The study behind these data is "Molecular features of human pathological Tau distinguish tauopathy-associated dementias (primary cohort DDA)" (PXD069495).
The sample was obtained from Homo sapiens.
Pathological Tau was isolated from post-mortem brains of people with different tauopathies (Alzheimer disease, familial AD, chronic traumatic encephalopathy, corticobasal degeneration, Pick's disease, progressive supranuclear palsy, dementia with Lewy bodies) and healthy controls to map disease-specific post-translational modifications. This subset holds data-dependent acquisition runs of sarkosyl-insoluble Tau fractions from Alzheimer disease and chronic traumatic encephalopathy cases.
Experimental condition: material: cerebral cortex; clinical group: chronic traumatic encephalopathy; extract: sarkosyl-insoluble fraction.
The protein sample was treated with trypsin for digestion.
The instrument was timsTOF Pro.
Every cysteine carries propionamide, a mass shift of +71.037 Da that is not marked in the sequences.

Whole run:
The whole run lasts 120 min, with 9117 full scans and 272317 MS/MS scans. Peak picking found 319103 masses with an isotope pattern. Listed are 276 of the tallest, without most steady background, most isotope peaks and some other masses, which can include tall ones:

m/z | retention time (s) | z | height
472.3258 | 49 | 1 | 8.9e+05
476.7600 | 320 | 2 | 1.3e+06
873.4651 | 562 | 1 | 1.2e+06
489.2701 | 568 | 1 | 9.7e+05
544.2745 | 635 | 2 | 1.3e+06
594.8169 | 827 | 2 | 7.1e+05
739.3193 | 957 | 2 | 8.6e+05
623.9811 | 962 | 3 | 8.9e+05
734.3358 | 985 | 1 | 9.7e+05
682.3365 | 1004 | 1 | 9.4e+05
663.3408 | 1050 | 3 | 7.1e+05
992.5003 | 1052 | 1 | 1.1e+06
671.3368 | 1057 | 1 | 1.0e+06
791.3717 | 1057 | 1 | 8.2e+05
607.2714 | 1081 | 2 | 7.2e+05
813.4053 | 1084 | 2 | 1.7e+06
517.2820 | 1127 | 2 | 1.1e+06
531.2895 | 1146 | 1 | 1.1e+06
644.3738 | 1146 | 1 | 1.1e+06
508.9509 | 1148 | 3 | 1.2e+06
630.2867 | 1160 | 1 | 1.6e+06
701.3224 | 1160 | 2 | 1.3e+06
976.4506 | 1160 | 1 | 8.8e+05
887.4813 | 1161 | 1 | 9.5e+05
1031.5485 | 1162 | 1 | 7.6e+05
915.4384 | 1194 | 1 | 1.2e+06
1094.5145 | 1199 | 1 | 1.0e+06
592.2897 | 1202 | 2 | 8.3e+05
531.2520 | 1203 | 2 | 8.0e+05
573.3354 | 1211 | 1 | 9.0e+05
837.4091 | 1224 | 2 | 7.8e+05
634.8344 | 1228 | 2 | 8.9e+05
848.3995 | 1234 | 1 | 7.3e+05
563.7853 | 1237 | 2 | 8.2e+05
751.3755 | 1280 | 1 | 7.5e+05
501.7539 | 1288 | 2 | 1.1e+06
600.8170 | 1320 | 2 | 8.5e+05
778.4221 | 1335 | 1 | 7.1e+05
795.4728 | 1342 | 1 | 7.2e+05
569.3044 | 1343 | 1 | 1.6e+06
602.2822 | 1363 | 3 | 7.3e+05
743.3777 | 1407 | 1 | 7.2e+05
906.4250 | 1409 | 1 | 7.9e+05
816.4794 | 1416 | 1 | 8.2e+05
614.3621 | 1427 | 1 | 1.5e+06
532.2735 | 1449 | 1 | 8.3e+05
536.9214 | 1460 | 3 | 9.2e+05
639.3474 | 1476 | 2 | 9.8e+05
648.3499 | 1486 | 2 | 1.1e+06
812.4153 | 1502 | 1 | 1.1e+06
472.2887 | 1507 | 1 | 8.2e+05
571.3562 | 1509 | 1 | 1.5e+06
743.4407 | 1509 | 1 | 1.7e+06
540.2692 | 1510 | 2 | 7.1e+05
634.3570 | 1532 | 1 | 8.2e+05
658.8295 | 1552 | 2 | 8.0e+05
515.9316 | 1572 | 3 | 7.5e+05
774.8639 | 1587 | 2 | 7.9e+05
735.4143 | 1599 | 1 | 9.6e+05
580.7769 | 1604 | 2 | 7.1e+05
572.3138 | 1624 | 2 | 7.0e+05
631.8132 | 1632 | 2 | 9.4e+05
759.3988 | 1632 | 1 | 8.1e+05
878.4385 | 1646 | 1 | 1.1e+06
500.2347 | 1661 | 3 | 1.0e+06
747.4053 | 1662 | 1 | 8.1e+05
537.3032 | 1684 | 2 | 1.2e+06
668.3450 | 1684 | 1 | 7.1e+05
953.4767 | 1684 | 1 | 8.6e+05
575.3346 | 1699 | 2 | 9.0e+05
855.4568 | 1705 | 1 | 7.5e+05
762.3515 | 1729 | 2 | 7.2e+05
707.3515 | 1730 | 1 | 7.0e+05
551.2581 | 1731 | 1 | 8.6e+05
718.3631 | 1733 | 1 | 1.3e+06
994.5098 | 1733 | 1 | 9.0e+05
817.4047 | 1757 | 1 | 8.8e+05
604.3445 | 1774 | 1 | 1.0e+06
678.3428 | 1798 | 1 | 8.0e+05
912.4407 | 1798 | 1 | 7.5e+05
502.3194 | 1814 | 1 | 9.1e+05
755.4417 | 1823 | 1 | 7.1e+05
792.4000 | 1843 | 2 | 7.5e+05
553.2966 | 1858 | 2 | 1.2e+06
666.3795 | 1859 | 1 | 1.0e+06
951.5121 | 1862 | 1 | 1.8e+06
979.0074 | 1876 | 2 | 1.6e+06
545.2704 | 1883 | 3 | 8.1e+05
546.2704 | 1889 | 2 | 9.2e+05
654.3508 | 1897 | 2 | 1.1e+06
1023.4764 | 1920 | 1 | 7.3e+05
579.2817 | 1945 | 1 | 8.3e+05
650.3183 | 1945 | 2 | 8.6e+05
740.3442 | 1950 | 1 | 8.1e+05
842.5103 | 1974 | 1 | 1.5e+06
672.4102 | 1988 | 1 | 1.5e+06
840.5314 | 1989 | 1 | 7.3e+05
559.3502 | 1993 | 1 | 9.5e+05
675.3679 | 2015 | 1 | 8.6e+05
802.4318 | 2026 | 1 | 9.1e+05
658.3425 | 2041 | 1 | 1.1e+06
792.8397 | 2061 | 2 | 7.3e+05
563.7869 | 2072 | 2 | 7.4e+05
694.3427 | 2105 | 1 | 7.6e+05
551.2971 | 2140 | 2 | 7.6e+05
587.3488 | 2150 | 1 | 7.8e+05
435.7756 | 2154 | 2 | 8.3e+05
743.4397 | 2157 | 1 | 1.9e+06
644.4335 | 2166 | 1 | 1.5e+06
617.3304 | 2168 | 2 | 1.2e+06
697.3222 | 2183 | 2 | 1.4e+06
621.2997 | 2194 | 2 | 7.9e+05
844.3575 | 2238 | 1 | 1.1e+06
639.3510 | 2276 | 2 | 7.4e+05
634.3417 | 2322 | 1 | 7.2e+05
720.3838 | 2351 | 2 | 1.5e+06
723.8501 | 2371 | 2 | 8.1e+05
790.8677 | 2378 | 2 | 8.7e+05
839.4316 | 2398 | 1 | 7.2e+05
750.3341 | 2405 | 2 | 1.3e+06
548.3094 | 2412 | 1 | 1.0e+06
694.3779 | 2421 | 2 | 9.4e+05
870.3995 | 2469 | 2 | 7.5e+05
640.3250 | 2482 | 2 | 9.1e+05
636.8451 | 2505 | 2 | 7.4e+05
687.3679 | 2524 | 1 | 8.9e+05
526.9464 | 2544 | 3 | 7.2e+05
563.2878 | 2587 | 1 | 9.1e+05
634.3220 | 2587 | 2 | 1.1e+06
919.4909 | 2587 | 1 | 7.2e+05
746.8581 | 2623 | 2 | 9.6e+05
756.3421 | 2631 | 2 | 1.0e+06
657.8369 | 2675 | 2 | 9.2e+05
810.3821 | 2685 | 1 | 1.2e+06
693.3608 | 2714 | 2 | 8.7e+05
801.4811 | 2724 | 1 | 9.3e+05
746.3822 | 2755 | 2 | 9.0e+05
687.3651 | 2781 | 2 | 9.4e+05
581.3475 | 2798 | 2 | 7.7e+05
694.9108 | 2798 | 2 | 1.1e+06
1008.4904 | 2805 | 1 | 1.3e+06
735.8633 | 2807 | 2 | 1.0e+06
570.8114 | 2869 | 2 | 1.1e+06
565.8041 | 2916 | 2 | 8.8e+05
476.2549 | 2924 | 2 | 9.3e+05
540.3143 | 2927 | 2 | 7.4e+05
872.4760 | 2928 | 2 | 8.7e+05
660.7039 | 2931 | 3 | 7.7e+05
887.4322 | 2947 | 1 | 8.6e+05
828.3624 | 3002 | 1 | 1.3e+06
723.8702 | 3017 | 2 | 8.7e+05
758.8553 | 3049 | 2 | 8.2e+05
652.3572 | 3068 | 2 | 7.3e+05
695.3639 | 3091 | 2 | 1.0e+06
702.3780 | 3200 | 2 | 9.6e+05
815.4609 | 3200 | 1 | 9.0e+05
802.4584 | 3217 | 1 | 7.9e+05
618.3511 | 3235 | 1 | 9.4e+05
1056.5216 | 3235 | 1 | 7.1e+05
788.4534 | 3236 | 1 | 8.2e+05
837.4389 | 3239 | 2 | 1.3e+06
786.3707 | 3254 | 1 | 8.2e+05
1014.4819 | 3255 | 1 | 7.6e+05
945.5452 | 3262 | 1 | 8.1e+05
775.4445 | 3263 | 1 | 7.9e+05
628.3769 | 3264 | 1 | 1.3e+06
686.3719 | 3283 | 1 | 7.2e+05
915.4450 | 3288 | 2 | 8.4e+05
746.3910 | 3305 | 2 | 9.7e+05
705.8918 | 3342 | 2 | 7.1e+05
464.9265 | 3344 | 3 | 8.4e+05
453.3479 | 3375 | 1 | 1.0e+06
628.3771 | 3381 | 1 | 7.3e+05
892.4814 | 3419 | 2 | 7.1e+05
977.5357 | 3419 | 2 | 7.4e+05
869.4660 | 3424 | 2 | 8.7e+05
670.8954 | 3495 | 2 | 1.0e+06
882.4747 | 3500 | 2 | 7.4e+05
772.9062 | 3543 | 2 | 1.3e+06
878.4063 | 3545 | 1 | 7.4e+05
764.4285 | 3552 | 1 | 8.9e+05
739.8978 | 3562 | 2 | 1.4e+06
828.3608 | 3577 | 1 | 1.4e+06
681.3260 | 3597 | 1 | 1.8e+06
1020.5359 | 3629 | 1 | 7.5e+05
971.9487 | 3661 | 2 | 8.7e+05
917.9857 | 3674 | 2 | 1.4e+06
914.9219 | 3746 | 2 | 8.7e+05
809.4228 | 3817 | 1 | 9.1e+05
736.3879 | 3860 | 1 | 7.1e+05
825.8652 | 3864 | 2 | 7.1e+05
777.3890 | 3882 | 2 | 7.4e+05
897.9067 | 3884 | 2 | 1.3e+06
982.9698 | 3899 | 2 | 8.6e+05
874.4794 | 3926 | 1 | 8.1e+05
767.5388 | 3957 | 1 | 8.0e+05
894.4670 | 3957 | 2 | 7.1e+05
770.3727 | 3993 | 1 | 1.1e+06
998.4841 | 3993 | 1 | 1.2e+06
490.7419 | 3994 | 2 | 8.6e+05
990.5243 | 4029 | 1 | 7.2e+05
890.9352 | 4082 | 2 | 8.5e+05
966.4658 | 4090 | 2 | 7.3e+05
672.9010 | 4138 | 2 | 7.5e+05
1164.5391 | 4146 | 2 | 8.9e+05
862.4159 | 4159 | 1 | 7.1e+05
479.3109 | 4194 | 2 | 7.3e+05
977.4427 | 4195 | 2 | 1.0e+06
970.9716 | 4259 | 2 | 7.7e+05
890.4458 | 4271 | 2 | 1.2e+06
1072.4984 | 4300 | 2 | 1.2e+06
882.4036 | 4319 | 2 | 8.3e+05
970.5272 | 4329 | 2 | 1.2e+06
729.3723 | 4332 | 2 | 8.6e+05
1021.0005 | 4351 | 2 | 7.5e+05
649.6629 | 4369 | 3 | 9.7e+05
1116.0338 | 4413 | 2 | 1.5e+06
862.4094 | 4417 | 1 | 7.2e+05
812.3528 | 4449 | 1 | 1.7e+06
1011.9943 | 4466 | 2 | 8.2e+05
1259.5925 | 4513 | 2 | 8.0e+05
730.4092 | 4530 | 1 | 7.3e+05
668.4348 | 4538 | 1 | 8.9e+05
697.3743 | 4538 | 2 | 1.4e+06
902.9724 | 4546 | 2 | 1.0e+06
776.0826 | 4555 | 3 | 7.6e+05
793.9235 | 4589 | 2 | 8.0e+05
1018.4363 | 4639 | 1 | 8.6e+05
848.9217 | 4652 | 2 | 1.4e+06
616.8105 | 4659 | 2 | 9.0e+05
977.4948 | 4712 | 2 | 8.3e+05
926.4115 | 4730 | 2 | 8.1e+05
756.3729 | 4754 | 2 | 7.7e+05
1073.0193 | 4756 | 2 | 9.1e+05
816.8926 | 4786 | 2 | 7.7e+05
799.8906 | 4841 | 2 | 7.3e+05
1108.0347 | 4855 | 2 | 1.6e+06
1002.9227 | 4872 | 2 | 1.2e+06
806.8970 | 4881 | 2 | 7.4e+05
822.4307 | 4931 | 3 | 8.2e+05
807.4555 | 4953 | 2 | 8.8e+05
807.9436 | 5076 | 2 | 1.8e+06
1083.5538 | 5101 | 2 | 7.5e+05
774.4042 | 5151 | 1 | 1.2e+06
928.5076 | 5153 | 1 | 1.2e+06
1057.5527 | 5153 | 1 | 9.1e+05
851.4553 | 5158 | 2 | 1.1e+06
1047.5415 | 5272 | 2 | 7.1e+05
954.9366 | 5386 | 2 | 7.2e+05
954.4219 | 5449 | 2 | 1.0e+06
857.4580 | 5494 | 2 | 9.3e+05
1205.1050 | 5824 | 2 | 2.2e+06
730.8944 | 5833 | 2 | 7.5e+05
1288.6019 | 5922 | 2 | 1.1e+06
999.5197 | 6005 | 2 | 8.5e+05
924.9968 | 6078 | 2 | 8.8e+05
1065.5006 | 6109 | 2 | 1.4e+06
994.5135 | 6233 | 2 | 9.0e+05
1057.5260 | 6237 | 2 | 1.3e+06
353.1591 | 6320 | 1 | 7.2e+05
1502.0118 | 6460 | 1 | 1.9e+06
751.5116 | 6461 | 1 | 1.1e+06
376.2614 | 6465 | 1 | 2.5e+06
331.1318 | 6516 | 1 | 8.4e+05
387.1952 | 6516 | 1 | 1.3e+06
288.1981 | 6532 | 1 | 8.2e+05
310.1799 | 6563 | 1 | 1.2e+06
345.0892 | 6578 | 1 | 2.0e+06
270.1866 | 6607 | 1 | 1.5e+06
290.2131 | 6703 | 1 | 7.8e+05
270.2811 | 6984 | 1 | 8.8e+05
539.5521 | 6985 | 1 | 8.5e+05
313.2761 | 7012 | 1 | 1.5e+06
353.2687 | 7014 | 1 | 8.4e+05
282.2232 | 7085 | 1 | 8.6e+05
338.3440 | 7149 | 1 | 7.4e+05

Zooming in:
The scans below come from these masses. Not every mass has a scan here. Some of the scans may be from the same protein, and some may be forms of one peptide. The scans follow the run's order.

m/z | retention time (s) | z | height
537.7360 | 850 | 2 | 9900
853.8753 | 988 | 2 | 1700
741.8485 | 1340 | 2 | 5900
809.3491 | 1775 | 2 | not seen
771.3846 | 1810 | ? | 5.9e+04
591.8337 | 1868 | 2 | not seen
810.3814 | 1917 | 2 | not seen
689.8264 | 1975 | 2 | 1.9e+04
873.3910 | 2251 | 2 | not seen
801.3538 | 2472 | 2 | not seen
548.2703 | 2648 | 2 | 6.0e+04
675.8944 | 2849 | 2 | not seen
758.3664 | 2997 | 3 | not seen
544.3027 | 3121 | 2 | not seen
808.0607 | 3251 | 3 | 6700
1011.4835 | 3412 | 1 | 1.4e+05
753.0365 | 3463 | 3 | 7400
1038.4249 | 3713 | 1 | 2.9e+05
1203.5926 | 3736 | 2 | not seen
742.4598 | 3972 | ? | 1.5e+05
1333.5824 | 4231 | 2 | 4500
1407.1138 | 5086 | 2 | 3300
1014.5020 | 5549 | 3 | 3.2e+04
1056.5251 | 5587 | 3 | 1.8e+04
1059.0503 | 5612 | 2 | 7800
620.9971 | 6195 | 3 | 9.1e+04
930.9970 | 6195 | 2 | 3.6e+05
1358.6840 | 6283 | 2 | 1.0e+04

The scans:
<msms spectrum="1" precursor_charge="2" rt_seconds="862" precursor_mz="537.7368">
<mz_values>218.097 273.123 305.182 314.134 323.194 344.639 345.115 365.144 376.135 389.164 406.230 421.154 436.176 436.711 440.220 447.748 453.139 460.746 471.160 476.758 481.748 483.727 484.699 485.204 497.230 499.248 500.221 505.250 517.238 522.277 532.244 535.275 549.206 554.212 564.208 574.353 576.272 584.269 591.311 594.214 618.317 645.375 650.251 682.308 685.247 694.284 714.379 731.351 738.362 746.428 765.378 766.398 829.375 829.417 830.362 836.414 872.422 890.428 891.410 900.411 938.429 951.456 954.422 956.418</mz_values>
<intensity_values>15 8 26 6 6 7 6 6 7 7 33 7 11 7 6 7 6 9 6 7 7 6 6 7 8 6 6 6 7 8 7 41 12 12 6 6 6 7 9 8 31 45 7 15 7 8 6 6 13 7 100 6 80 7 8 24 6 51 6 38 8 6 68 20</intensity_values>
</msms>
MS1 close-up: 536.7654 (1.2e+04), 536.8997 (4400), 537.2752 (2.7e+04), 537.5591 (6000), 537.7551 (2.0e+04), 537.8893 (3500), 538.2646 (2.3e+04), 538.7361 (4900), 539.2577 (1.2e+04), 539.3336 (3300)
Peptide call: CAFM(+15.99)ETSAK, 99%
Protein: GTP-binding protein Di-Ras2 (DIRAS2, Q96HU8) (or a close relative)
Peak identities: 218.097 a2; 305.182 y3; 389.164 internal-ETSA; 406.230 y4; 535.275 y5; 682.308 y6; 765.378 y7-CH4SO; 829.375 y7; 836.414 y8-CH4SO; 900.411 y8

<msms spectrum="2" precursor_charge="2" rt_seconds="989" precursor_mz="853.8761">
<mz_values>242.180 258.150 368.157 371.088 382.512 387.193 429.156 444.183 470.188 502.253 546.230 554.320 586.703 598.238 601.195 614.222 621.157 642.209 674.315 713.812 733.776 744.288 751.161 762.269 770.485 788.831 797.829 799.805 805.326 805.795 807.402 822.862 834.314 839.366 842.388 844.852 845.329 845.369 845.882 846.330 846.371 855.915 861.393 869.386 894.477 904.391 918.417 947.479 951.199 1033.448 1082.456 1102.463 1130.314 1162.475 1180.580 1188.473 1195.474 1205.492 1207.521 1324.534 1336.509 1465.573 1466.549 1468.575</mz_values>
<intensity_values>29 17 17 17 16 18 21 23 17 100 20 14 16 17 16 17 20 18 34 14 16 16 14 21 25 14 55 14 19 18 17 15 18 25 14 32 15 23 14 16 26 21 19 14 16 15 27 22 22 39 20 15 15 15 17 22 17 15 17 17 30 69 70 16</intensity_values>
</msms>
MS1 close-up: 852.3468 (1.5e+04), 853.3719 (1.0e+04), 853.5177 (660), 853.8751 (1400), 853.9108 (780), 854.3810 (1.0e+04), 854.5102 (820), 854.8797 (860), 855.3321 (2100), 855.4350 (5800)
Peptide call: LKECEDASEEPEEK, 90%
Protein: Large neutral amino acids transporter small subunit 4 (SLC43A2, Q8N370)
Peak identities: 258.150 y2-H2O; 387.193 y3-H2O; 502.253 y4; 674.315 b5; 788.831 y13-NH3(2+); 845.369 prec-NH3(2+); 918.417 y8; 1033.448 y9; 1162.475 y10; 1188.473 b10-NH3; 1205.492 b10; 1336.509 y11; 1465.573 y12

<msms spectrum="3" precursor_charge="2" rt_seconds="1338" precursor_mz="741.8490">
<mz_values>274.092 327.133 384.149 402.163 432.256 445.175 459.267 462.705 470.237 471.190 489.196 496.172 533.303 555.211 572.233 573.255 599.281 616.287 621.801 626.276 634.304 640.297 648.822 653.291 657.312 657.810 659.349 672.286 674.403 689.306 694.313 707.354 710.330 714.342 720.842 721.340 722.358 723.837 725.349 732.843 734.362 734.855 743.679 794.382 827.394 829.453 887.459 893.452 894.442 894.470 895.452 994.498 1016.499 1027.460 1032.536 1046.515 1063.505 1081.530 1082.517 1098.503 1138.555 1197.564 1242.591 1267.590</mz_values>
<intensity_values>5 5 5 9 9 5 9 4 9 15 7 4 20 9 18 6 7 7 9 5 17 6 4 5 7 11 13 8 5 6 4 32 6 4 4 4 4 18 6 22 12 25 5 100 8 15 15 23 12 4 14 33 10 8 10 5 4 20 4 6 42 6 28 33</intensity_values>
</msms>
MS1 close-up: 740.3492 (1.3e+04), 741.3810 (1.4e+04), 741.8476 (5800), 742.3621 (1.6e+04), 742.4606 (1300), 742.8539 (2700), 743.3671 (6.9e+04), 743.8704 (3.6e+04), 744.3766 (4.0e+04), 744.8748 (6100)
Peptide call: NTEGSTVSCTGSIR, 99%
Protein: Phospholipid phosphatase-related protein type 4 (PLPPR4, Q7Z2D5)
Peak identities: 327.133 b3-H2O; 384.149 b4-H2O; 402.163 b4; 432.256 y4; 471.190 b5-H2O; 489.196 b5; 533.303 y5; 572.233 b6-H2O; 634.304 y12(2+); 672.286 b7-NH3; 689.306 b7; 707.354 y6; 732.843 prec-H2O(2+); 794.382 y7; 893.452 y8; 994.498 y9; 1063.505 y10-H2O; 1081.530 y10; 1138.555 y11; 1267.590 y12

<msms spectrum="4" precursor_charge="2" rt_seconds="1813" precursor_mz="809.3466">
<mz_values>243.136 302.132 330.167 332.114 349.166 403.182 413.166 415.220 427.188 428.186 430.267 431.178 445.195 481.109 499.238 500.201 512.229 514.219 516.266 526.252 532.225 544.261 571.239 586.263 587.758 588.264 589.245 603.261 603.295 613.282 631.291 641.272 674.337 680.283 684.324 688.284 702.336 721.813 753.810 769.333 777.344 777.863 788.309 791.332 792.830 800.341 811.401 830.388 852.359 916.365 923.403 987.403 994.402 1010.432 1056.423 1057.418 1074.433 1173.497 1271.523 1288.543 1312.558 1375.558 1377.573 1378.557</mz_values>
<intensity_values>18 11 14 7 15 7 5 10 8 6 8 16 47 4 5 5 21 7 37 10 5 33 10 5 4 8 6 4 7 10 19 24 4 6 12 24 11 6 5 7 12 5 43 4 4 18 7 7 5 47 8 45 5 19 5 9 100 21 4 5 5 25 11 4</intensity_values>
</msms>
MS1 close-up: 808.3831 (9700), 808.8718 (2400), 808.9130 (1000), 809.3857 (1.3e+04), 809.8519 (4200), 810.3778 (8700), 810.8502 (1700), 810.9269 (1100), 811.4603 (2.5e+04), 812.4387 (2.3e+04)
Peptide call: LESDVSAQM(+15.99)EYCR, 99%
Protein: Fibrinogen beta chain (FGB, P02675)
Peak identities: 243.136 b2; 330.167 b3; 349.166 y2; 427.188 b4-H2O; 431.178 internal-ESDV; 445.195 b4; 512.229 y3; 516.266 a5; 526.252 b5-H2O; 544.261 b5; 603.295 a6; 613.282 b6-H2O; 631.291 b6; 641.272 y4; 674.337 a7; 684.324 b7-H2O; 688.284 y11(2+); 702.336 b7; 777.344 prec-CH4SO(2+); 788.309 y5; 800.341 prec-H2O(2+); 830.388 b8; 916.365 y6; 923.403 y7-CH4SO; 987.403 y7; 1010.432 y8-CH4SO; 1056.423 y8-H2O; 1057.418 y8-NH3; 1074.433 y8; 1173.497 y9; 1288.543 y10; 1375.558 y11

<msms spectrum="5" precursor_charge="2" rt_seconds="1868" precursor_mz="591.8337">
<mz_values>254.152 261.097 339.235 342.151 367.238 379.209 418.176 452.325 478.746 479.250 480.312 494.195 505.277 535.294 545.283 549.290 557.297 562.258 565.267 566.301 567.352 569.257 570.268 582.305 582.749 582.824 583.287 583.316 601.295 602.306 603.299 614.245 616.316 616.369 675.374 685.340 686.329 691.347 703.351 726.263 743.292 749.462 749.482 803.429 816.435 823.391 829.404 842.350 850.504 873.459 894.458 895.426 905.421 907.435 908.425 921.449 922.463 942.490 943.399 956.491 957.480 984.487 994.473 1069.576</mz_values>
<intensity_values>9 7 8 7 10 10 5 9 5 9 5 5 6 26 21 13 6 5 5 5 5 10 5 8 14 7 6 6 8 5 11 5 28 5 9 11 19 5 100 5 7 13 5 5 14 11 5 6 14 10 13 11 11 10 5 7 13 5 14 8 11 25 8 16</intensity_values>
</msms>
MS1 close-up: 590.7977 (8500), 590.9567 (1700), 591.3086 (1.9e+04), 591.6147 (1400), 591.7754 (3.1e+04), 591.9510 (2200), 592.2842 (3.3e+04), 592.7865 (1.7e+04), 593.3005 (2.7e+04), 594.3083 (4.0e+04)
Peptide call: unassigned

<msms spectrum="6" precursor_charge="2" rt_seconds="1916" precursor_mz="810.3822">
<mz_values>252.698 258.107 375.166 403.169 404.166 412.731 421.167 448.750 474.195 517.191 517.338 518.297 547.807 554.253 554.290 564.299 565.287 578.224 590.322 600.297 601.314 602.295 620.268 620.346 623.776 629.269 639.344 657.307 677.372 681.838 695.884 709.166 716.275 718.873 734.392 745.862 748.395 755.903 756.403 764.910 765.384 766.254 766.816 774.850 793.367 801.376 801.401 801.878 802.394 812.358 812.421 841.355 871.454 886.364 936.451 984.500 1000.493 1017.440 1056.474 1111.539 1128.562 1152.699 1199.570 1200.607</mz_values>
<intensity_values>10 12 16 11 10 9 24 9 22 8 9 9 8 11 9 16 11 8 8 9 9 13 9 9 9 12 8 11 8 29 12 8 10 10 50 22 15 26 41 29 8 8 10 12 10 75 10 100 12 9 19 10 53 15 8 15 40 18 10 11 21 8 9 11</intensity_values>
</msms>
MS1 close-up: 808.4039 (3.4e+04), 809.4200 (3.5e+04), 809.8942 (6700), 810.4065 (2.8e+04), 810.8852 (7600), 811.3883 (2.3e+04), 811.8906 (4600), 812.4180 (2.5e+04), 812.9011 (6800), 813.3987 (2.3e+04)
Peptide call: EQYAQEHGLNFQR, 99%
Protein: Phosphomevalonate kinase (PMVK, Q15126)
Peak identities: 258.107 b2; 403.169 b3-H2O; 421.167 b3; 474.195 b4-H2O; 564.299 y4; 600.297 y10(2+); 620.268 b5; 677.372 y5; 681.838 y11(2+); 734.392 y6; 745.862 y12(2+); 801.376 prec-H2O(2+); 801.878 prec-NH3(2+); 871.454 y7; 886.364 b7; 1000.493 y8; 1056.474 b9; 1111.539 y9-NH3; 1128.562 y9; 1199.570 y10

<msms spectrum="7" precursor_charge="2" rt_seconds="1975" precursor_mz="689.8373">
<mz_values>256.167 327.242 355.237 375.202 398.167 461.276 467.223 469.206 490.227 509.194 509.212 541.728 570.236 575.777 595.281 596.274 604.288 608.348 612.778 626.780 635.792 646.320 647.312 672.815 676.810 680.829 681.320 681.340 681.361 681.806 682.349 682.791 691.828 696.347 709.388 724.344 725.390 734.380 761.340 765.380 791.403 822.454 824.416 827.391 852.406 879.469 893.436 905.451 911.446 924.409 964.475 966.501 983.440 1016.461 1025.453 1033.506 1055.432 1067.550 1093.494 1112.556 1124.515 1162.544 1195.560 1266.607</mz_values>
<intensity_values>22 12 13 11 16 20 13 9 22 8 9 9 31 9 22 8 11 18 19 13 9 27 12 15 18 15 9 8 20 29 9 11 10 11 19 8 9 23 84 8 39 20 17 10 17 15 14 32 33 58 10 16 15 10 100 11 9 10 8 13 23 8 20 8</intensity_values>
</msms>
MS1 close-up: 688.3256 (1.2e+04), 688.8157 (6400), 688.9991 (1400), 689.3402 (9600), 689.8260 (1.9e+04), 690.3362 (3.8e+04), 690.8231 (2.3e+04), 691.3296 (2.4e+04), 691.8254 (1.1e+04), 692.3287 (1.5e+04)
Peptide call: TANQAS(-18.01)DTFSGIGK, 35%
Protein: Adipogenesis regulatory factor (ADIRF, Q15847), if the peptide is right
Peak identities: 398.167 b4-NH3; 461.276 y5; 469.206 b5-NH3; 595.281 y12-NH3(2+); 680.829 prec-H2O(2+); 681.320 prec-NH3(2+); 709.388 y7; 824.416 y8; 893.436 y9; 964.475 y10

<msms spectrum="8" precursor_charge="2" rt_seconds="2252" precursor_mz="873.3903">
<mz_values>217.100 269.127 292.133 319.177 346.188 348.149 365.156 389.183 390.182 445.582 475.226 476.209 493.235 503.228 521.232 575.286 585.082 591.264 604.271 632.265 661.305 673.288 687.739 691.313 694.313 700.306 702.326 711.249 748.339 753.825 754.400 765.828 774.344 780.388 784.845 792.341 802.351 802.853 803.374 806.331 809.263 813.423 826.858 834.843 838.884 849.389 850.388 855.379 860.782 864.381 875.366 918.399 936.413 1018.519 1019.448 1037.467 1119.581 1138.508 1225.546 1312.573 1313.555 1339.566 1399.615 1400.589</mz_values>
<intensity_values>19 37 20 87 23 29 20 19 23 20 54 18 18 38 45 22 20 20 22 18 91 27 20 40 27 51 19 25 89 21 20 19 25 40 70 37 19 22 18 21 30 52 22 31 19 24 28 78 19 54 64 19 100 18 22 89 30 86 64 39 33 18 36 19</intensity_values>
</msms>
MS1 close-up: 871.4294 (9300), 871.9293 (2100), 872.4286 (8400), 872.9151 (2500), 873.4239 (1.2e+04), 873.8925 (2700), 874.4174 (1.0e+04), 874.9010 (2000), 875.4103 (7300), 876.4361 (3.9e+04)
Peptide call: AAGFSSSTTSTSWEGNR, 99%
Protein: ATP-dependent RNA helicase DHX29 (DHX29, Q7Z478)
Peak identities: 346.188 y3; 475.226 y4; 503.228 b6-H2O; 521.232 b6; 604.271 y11-H2O(2+); 661.305 y5; 691.313 b8-H2O; 700.306 y13(2+); 748.339 y6; 792.341 b9-H2O; 802.351 y15(2+); 802.853 y15(2+) M+1; 849.389 y7; 864.381 prec-H2O(2+); 918.399 y8-H2O; 936.413 y8; 1019.448 y9-H2O; 1037.467 y9; 1138.508 y10; 1225.546 y11; 1312.573 y12; 1399.615 y13; 1400.589 b14

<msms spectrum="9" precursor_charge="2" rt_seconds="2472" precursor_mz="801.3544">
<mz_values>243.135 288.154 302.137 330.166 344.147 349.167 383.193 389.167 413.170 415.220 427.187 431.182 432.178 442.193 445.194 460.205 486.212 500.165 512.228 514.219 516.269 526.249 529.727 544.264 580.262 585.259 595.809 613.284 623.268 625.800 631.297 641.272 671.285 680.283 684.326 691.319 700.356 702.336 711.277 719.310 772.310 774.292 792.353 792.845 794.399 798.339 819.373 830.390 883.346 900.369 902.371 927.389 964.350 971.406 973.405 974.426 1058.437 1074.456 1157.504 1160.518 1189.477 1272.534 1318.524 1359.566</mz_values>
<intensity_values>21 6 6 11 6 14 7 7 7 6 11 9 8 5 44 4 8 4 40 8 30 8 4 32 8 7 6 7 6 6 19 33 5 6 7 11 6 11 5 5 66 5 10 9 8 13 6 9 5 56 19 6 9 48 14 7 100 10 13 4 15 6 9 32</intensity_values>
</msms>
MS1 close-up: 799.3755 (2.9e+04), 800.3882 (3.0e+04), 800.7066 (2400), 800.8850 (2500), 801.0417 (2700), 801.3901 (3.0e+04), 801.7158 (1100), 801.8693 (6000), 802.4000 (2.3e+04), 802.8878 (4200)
Compared with scan 4, this peptide measures about 15.98 Da lighter. Recurring here: that scan's b4, b5, b6, b7, b8, y2, y3 and y4. Moved by the same mass: that scan's y5 to 772.310, y6 to 900.369, y7 to 971.406, y8 to 1058.437, y9 to 1157.504.
Peptide call: LESDVSAQMEYCR, 99%
Protein: Fibrinogen beta chain (FGB, P02675)
Peak identities: 243.135 b2; 302.137 internal-SDV; 330.166 b3; 349.167 y2; 389.167 internal-SDVS; 427.187 b4-H2O; 445.194 b4; 486.212 y7(2+); 512.228 y3; 516.269 a5; 526.249 b5-H2O; 529.727 y8(2+); 544.264 b5; 613.284 b6-H2O; 623.268 y4-H2O; 631.297 b6; 641.272 y4; 671.285 y11-H2O(2+); 680.283 y11(2+); 684.326 b7-H2O; 702.336 b7; 772.310 y5; 792.353 prec-H2O(2+); 792.845 prec-NH3(2+); 830.390 b8; 883.346 y6-NH3; 900.369 y6; 971.406 y7; 1058.437 y8; 1157.504 y9; 1272.534 y10; 1359.566 y11

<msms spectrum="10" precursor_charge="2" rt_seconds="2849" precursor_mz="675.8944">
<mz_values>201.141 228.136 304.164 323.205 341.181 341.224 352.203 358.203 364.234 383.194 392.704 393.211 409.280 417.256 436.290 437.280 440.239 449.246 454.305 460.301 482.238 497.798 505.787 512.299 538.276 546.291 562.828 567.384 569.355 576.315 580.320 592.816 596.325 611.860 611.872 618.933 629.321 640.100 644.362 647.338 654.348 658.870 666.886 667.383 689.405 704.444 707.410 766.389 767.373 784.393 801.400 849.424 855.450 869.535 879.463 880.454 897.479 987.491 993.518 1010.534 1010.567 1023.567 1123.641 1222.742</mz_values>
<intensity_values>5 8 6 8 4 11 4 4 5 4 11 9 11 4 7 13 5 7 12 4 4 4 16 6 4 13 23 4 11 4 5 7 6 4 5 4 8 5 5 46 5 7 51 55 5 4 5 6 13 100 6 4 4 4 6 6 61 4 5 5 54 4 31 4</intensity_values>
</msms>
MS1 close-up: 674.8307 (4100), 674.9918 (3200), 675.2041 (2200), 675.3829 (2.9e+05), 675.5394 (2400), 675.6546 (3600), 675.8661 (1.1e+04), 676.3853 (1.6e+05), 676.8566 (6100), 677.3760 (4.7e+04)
Peptide call: QVILLHTELER, 99%
Protein: Dephospho-CoA kinase domain-containing protein (DCAKD, Q8WVC6)
Peak identities: 228.136 b2; 304.164 y2; 323.205 b3-H2O; 341.224 b3; 364.234 internal-LLH; 392.704 y6(2+); 436.290 b4-H2O; 437.280 b4-NH3; 440.239 y7-H2O(2+); 449.246 y7(2+); 454.305 b4; 505.787 y8(2+); 546.291 y4; 567.384 b5; 580.320 b10-NH3(2+); 611.860 y10(2+); 629.321 y5-H2O; 647.338 y5; 666.886 prec-H2O(2+); 667.383 prec-NH3(2+); 704.444 b6; 766.389 y6-H2O; 767.373 y6-NH3; 784.393 y6; 879.463 y7-H2O; 880.454 y7-NH3; 897.479 y7; 993.518 y8-NH3; 1010.567 y8; 1123.641 y9

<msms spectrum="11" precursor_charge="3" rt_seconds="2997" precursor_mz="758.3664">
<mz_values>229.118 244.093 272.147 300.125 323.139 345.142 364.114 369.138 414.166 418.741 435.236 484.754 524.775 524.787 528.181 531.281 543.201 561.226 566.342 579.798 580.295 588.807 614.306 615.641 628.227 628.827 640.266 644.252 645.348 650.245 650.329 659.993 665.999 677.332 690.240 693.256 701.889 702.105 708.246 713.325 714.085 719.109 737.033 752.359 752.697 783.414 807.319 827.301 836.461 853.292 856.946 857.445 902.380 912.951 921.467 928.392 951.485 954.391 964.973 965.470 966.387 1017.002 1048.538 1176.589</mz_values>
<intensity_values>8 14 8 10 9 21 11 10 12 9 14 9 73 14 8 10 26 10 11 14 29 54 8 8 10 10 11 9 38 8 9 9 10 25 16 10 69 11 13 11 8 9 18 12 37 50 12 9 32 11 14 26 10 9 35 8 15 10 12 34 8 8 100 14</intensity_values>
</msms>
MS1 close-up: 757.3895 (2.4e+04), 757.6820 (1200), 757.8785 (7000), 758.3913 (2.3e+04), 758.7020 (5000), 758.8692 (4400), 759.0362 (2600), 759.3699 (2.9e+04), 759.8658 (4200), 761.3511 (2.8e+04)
Peptide call: GGETSEM(+15.99)YLIQPDSSVKPYR, 99%
Protein: Fibrinogen beta chain (FGB, P02675)
Peak identities: 244.093 b3; 345.142 b4; 414.166 b5-H2O; 418.741 y7(2+); 435.236 y3; 524.775 y9(2+); 543.201 b6-H2O; 561.226 b6; 579.798 y10-H2O(2+); 580.295 y10-NH3(2+); 588.807 y10(2+); 644.252 b7-CH4SO; 645.348 y11(2+); 677.332 y17(3+); 690.240 b7-H2O; 701.889 y12(2+); 708.246 b7; 737.033 prec-CH4SO(3+); 752.359 prec-H2O(3+); 752.697 prec-NH3(3+); 783.414 y13(2+); 807.319 b8-CH4SO; 836.461 y7; 853.292 b8-H2O; 856.946 y14(2+); 857.445 y14(2+) M+1; 912.951 y15-NH3(2+); 921.467 y15(2+); 951.485 y8; 964.973 y16(2+); 966.387 b9-H2O; 1048.538 y9; 1176.589 y10

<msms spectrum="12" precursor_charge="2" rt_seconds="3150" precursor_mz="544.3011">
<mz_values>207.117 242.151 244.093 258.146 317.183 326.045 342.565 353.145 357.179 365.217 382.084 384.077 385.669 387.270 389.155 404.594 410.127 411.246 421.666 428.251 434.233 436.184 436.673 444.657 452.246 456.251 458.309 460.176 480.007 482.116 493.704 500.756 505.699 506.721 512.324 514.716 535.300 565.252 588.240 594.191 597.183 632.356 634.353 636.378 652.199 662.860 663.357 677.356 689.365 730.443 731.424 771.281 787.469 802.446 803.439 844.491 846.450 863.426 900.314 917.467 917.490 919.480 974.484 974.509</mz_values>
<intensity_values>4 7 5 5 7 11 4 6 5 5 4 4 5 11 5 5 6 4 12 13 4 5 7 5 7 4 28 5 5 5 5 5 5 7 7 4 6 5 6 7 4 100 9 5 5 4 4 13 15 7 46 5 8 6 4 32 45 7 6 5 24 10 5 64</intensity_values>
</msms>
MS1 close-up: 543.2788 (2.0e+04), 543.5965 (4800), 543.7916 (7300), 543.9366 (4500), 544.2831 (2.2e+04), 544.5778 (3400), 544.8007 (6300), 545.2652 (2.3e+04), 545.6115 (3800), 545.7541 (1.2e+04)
Peptide call: LGADVCAVLR, 99%
Protein: Phosphomevalonate kinase (PMVK, Q15126)
Peak identities: 242.151 b3; 244.093 internal-GAD; 357.179 b4; 387.270 y3; 428.251 a5; 456.251 b5; 458.309 y4; 535.300 prec-H2O(2+); 632.356 y5; 731.424 y6; 846.450 y7; 917.490 y8; 974.509 y9

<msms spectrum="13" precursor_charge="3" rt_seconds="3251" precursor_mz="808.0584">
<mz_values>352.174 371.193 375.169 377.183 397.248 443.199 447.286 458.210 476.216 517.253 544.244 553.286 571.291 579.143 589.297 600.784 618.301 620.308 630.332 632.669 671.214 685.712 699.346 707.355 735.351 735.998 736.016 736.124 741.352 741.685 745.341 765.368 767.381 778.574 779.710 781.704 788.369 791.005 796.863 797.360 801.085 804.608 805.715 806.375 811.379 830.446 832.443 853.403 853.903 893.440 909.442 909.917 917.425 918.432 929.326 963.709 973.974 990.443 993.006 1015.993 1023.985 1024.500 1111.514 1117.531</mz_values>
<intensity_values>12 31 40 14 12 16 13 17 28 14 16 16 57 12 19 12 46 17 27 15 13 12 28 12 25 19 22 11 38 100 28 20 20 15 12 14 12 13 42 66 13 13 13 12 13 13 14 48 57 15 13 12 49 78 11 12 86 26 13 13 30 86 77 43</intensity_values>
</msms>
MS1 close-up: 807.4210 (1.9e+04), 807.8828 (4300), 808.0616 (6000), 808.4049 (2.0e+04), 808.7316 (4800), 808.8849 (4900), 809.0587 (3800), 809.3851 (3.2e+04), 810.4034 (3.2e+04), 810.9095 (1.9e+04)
Peptide call: SICTLQITDTTGSHQFPAM(+15.99)QR, 99%
Protein: GTP-binding protein Di-Ras2 (DIRAS2, Q96HU8)
Peak identities: 375.169 b3; 458.210 b4-H2O; 476.216 b4; 571.291 b5-H2O; 589.297 b5; 618.301 y5; 699.346 b6-H2O; 741.352 y19(3+); 765.368 y6; 796.863 y14(2+); 797.360 y14(2+) M+1; 830.446 b7; 853.403 y15(2+); 853.903 y15(2+) M+1; 893.440 y7; 917.425 y16(2+); 973.974 y17(2+); 1015.993 y18-NH3(2+); 1024.500 y18(2+); 1111.514 y19(2+); 1117.531 y9

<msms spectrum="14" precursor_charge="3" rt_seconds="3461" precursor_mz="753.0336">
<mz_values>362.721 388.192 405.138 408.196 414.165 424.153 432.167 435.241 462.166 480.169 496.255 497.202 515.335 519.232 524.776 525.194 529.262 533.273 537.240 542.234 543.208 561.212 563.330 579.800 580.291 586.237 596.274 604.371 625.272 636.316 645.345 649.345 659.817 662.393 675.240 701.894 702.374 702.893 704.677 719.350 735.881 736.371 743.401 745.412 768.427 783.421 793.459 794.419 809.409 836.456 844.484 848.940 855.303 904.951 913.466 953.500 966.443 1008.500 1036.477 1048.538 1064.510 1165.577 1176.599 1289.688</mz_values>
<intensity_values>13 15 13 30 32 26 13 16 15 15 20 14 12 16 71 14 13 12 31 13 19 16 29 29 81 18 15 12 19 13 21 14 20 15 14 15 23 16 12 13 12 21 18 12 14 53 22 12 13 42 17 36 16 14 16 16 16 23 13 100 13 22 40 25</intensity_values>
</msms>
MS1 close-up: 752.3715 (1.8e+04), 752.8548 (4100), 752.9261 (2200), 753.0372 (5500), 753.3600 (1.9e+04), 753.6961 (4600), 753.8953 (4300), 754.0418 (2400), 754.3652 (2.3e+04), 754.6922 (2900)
Compared with scan 11, this peptide measures about 16.00 Da lighter. The peaks in common include scan 11's y3, y7, y9, y9(2+), y10, y11(2+), y12(2+) and y13(2+). Moved by the same mass, divided by the ion's charge: that scan's y14(2+) to 848.940, y15(2+) to 913.466.
Peptide call: GGETSEMYLIQPDSSVKPYR, 99%
Protein: Fibrinogen beta chain (FGB, P02675)
Peak identities: 408.196 internal-MYL; 414.165 b5-H2O; 424.153 internal-EMY; 432.167 b5; 435.241 y3; 524.776 y9(2+); 537.240 internal-EMYL; 543.208 b6-H2O; 561.212 b6; 563.330 y4; 579.800 y10-H2O(2+); 580.291 y10-NH3(2+); 645.345 y11(2+); 662.393 y5; 701.894 y12(2+); 783.421 y13(2+); 836.456 y7; 848.940 y14(2+); 855.303 b8; 904.951 y15-NH3(2+); 913.466 y15(2+); 1048.538 y9; 1176.599 y10; 1289.688 y11

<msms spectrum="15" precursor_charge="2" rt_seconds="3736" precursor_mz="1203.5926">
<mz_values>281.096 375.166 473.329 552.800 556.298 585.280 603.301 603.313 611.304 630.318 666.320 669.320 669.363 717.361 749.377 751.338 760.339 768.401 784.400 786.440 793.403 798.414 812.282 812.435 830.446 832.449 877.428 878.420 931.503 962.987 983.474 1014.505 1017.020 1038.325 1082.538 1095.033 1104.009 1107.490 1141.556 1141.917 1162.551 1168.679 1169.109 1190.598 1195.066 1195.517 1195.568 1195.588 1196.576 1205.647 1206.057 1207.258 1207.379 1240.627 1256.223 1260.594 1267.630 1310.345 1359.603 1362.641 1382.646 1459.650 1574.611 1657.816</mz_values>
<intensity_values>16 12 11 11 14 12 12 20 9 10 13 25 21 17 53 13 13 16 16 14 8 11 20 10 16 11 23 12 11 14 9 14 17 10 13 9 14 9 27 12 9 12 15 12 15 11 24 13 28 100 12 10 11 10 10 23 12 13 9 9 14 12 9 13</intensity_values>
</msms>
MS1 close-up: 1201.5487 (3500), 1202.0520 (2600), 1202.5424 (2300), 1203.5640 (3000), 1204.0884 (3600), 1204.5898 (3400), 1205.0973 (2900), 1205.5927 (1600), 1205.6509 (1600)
Compared with scan 13, this peptide measures about 15.98 Da lighter. Recurring here: scan 13's b3 and b7. Shifted by that mass: scan 13's y6 to 749.377.
Peptide call: SICTLQITDTTGSHQFPAMQR, 90%
Protein: GTP-binding protein Di-Ras2 (DIRAS2, Q96HU8)
Peak identities: 375.166 b3; 585.280 y5-NH3; 717.361 b6; 749.377 y6; 812.435 b7-H2O; 830.446 b7; 877.428 y7; 931.503 b8; 1014.505 y8; 1195.066 prec-NH3(2+); 1195.568 prec-NH3(2+) M+1; 1657.816 b15

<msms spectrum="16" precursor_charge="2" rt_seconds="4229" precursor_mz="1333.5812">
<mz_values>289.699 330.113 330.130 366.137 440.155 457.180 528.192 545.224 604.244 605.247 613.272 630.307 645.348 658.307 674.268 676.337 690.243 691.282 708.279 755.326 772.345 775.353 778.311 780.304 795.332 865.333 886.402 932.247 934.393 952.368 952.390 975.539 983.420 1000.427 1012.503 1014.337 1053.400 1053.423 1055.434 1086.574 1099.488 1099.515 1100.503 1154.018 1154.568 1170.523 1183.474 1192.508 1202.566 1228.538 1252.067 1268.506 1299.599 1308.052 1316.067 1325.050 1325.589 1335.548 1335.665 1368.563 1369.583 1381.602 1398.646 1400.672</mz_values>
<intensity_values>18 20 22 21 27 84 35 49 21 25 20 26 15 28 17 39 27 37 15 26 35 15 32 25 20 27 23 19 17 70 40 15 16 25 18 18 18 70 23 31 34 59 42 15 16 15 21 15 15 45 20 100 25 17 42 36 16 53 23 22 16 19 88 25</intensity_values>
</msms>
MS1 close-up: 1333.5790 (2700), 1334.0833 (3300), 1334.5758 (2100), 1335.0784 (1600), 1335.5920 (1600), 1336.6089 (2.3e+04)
Peptide call: NSVDELNNNVEAVSQTSSSSFQYM(+15.99), 99%
Protein: Fibrinogen beta chain (FGB, P02675)
Peak identities: 440.155 y3-NH3; 457.180 y3; 528.192 b5-NH3; 545.224 b5; 604.244 y4; 630.307 a6; 658.307 b6; 691.282 y5; 755.326 b7-NH3; 772.345 b7; 778.311 y6; 865.333 y7; 886.402 b8; 952.368 y8; 983.420 b9-NH3; 1000.427 b9; 1053.423 y9; 1099.488 b10; 1228.538 b11; 1268.506 y11; 1299.599 b12; 1325.050 prec-NH3(2+); 1381.602 b13-NH3; 1398.646 b13

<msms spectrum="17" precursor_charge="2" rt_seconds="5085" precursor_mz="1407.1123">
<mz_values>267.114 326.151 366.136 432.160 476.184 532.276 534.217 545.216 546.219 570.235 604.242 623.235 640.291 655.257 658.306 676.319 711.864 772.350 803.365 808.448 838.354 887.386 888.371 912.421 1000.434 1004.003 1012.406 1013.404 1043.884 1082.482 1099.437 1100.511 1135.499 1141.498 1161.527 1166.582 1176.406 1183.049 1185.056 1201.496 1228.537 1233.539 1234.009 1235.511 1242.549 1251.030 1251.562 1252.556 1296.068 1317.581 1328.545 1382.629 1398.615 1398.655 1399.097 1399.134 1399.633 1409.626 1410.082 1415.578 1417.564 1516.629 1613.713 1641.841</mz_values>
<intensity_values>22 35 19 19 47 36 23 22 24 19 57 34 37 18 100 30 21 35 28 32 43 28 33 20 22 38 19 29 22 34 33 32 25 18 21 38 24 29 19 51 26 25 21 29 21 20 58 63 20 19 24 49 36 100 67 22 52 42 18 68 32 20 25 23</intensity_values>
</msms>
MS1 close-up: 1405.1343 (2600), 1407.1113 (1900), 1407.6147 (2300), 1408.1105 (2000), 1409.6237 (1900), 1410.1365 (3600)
Relative to scan 16, this peptide measures about 147.06 Da heavier. The peaks in common include scan 16's b5, b6, b7, b9, b11 and b13. Shifted by that mass: that scan's y3 to 604.242 (y4 here), y5 to 838.354 (y6 here), y7 to 1012.406 (y8 here), y8 to 1099.437 (y9 here), y11 to 1415.578 (y12 here).
Peptide call: NSVDELNNNVEAVSQTSSSSFQYMY, 99%
Protein: Fibrinogen beta chain (FGB, P02675)
Peak identities: 476.184 y3; 545.216 b5; 570.235 internal-FQYM; 604.242 y4; 640.291 b6-H2O; 658.306 b6; 772.350 b7; 838.354 y6; 1000.434 b9; 1012.406 y8; 1082.482 b10-NH3; 1099.437 y9; 1228.537 b11; 1328.545 y11; 1398.615 prec-NH3(2+); 1398.655 b13; 1415.578 y12; 1613.713 b15

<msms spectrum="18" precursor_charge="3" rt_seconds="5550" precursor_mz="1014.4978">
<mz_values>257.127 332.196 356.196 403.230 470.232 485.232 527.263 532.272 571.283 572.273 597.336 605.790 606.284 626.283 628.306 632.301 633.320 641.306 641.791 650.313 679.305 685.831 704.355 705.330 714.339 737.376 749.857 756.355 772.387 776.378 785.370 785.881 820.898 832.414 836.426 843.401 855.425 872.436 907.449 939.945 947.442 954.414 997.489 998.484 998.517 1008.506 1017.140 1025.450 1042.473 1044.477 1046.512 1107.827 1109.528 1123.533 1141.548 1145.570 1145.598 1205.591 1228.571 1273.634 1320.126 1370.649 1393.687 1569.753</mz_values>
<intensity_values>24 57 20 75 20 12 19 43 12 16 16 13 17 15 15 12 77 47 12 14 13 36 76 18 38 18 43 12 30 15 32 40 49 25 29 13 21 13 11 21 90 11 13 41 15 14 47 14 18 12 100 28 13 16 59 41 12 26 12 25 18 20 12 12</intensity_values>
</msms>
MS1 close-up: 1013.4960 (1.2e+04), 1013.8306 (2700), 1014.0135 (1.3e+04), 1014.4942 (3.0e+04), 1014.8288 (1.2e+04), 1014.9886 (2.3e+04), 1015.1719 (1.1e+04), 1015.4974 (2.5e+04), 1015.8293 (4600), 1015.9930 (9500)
Peptide call: QQVEGTAQEAVSAAGAAAQQVVDQATEAGQK, 99%
Protein: Adipogenesis regulatory factor (ADIRF, Q15847)
Peak identities: 257.127 b2; 332.196 y3; 356.196 b3; 403.230 y4; 485.232 b4; 532.272 y5; 626.283 b6-NH3; 633.320 y6; 704.355 y7; 714.339 b7; 772.387 y15(2+); 832.414 y8; 836.426 y17(2+); 907.449 y19(2+); 947.442 y9; 954.414 b9-NH3; 1008.506 prec-H2O(3+); 1025.450 b10-NH3; 1042.473 b10; 1046.512 y10; 1123.533 b11-H2O; 1141.548 b11; 1145.570 y11; 1228.571 b12; 1273.634 y12; 1370.649 b14; 1569.753 b17

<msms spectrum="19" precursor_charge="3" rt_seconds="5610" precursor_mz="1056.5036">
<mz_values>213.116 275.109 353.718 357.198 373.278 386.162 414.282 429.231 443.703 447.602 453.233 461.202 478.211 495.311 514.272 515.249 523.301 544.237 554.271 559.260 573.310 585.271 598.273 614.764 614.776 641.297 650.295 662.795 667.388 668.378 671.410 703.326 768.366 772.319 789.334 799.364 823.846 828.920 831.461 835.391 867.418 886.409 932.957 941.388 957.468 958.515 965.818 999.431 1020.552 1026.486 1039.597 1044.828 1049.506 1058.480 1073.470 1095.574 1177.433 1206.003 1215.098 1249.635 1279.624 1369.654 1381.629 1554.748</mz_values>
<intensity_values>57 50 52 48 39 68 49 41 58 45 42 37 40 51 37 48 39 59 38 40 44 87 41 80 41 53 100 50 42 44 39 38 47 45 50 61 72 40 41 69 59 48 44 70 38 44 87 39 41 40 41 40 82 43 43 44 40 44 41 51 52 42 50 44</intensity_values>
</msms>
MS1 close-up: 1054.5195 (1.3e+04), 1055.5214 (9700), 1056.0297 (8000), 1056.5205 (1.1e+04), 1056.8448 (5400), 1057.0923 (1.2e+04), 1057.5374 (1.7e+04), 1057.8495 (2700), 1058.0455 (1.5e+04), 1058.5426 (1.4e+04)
Against scan 16, the neutral mass is about 501.34 Da heavier. Shifted by that mass: scan 16's y3 to 958.515 (y7 here), y6 to 1279.624 (y10 here), y9 to 1554.748 (y13 here).
Peptide call: NSVDELNNNVEAVSQTSSSSFQYMYLLK, 60%
Protein: Fibrinogen beta chain (FGB, P02675), if the peptide is right
Peak identities: 373.278 y3; 667.388 y5; 958.515 y7; 1026.486 y18-NH3(2+); 1279.624 y10; 1381.629 b13-NH3; 1554.748 y13

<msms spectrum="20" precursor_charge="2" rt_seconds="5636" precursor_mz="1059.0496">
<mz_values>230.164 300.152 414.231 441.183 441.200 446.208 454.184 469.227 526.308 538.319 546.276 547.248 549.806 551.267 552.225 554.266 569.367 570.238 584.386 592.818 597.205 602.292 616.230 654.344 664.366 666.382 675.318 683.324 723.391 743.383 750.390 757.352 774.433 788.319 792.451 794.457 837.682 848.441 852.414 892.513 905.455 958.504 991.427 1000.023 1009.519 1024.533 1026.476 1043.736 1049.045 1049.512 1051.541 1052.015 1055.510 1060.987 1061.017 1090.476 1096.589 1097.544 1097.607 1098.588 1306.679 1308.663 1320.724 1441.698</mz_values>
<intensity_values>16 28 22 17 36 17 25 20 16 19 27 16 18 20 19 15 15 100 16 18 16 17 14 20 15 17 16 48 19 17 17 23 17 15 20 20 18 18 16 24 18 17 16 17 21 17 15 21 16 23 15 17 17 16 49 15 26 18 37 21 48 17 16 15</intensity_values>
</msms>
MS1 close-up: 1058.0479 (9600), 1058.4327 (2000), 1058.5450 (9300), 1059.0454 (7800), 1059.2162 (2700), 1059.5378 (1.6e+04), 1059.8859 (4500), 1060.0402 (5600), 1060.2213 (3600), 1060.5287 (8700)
Peptide call: (-17.03)-QSLEELKPIYEQICEIK, 90%
Protein: GTP-binding protein Di-Ras2 (DIRAS2, Q96HU8)
Peak identities: 441.200 b4; 552.225 b5-H2O; 570.238 b5; 592.818 b10(2+); 683.324 b6; 774.433 y12(2+); 1306.679 y10; 1441.698 b12

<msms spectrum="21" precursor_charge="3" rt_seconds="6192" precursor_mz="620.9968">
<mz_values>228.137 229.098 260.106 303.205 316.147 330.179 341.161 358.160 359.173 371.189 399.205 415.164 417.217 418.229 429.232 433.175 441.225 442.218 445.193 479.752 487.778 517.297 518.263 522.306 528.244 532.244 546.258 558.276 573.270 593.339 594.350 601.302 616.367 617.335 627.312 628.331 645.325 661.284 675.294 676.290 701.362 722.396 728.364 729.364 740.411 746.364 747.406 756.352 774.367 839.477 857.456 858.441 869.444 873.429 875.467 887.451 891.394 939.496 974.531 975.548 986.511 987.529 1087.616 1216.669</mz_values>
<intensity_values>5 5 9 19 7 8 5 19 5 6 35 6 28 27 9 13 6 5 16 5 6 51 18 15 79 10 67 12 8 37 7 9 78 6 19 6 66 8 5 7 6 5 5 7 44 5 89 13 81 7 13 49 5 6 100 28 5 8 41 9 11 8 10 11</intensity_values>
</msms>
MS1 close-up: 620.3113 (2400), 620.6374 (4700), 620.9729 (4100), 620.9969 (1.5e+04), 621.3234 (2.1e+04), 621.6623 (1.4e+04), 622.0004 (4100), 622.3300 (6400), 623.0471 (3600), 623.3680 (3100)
Peptide call: IVEVFGTEVLLENGDIN, 90%
Protein: Dephospho-CoA kinase domain-containing protein (DCAKD, Q8WVC6)
Peak identities: 228.137 y2-H2O; 532.244 y5; 661.284 y6; 756.352 y7-H2O; 774.367 y7; 857.456 b8-H2O; 869.444 y8-H2O; 875.467 b8; 887.451 y8; 974.531 b9; 986.511 y9; 1087.616 b10

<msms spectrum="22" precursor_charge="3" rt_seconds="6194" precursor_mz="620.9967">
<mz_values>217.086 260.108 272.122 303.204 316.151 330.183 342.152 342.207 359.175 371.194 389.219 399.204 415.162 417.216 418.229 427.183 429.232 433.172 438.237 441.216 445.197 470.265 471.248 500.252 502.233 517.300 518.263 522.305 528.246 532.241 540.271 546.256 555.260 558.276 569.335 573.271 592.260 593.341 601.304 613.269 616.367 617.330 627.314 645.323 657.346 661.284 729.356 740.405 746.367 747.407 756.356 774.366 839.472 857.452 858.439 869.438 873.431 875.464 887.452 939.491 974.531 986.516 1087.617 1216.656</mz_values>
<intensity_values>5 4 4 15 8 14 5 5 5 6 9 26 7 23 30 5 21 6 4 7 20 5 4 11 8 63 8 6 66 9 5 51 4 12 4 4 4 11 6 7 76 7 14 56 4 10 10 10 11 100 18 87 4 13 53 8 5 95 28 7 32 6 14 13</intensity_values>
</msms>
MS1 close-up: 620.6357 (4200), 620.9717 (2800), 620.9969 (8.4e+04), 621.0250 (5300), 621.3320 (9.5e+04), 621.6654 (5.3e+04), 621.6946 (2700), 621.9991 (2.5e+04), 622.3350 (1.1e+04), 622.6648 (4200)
Same precursor as scan 21 and at about the same time. Recurring here: scan 21's b8, b9, b10, y5, y6, y7, y8 and y9.
Peptide call: IVEVFGTEVLLENGDIN, 90%
Protein: Dephospho-CoA kinase domain-containing protein (DCAKD, Q8WVC6)
Peak identities: 342.207 b3; 470.265 internal-LLEN; 532.241 y5; 661.284 y6; 756.356 y7-H2O; 774.366 y7; 857.452 b8-H2O; 869.438 y8-H2O; 875.464 b8; 887.452 y8; 974.531 b9; 986.516 y9; 1087.617 b10

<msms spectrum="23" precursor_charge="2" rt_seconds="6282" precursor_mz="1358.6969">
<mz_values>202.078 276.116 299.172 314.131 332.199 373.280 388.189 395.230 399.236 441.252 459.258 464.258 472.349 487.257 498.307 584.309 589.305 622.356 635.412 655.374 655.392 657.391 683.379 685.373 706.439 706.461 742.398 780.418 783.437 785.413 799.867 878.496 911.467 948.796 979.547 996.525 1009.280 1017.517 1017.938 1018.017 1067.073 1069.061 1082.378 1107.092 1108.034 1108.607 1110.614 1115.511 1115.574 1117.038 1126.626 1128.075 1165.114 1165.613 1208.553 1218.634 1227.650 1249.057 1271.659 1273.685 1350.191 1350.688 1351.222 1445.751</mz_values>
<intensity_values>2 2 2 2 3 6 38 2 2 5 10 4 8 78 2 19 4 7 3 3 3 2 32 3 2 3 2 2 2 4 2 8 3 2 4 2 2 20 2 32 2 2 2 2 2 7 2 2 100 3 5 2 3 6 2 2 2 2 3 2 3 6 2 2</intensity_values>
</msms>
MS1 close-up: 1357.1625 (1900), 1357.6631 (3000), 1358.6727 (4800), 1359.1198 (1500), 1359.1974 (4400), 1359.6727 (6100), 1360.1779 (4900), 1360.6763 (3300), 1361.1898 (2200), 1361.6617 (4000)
Peptide call: FDLVP(+15.99)VPPNLYGDFFTGDAYVILK, 10%; alternatively FDLVPVP(+15.99)PNLYGDFFTGDAYVILK, 10%; alternatively FDLVPVPP(+15.99)NLYGDFFTGDAYVILK, 10%
Protein: Gelsolin (GSN, Q3SX14, Bos taurus), a common contaminant, if the peptide is right
Peak identities, assuming the first: 373.280 y3; 472.349 y4; 635.412 y5; 706.439 y6; 878.496 y8; 979.547 y9; 1108.607 b10; 1126.626 y10; 1218.634 y22-H2O(2+); 1227.650 y22(2+); 1271.659 b11; 1273.685 y11; 1350.191 prec-NH3(2+); 1350.688 prec-NH3(2+) M+1

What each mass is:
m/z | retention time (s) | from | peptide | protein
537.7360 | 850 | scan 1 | CAFM(+15.99)ETSAK | DIRAS2 (or a close relative)
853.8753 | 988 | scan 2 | LKECEDASEEPEEK | SLC43A2
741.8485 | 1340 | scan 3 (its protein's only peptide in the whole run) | NTEGSTVSCTGSIR | PLPPR4 (rests on one peptide)
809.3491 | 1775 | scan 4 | LESDVSAQM(+15.99)EYCR | FGB
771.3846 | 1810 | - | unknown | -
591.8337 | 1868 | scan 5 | unknown | -
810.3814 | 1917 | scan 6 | EQYAQEHGLNFQR | PMVK
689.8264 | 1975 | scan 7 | TANQAS(-18.01)DTFSGIGK (only a guess) | ADIRF, if the peptide is right
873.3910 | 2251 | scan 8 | AAGFSSSTTSTSWEGNR | DHX29
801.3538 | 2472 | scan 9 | LESDVSAQMEYCR | FGB
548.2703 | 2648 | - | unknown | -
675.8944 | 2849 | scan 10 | QVILLHTELER | DCAKD
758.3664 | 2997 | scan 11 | GGETSEM(+15.99)YLIQPDSSVKPYR | FGB
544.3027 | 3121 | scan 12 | LGADVCAVLR | PMVK
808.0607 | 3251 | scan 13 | SICTLQITDTTGSHQFPAM(+15.99)QR | DIRAS2
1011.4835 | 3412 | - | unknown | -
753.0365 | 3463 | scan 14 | GGETSEMYLIQPDSSVKPYR | FGB
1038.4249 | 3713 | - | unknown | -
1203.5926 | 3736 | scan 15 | SICTLQITDTTGSHQFPAMQR | DIRAS2
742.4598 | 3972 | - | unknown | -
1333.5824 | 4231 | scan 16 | NSVDELNNNVEAVSQTSSSSFQYM(+15.99) | FGB
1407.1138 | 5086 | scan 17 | NSVDELNNNVEAVSQTSSSSFQYMY | FGB
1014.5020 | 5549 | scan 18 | QQVEGTAQEAVSAAGAAAQQVVDQATEAGQK | ADIRF
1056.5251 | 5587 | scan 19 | NSVDELNNNVEAVSQTSSSSFQYMYLLK (uncertain) | FGB, if the peptide is right
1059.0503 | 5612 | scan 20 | (-17.03)-QSLEELKPIYEQICEIK | DIRAS2
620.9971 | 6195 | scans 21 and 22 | IVEVFGTEVLLENGDIN | DCAKD
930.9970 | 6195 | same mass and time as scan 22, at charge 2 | IVEVFGTEVLLENGDIN | DCAKD
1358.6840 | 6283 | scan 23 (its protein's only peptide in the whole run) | FDLVP(+15.99)VPPNLYGDFFTGDAYVILK (only a guess) | GSN of Bos taurus, a contaminant, if the peptide is right (rests on one peptide)

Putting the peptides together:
- Scans 1, 13, 15 and 20: 3 peptides of GTP-binding protein Di-Ras2 (DIRAS2, Q96HU8). These scans cover residues 53-73, 92-108 and 145-153 of its 199 residues. 1 of the peptides could also come from a close relative.
- Scans 4, 9, 11, 14, 16 and 17: 4 peptides of Fibrinogen beta chain (FGB, P02675). These scans cover residues 125-149, 212-224 and 248-267 of its 491 residues. Scan 19 may belong here too.
- Scans 6 and 12: 2 peptides of Phosphomevalonate kinase (PMVK, Q15126). These scans cover residues 33-42 and 49-61 of its 192 residues.
- Scans 10, 21 and 22: 2 peptides of Dephospho-CoA kinase domain-containing protein (DCAKD, Q8WVC6). These scans cover residues 49-65 and 188-198 of its 231 residues.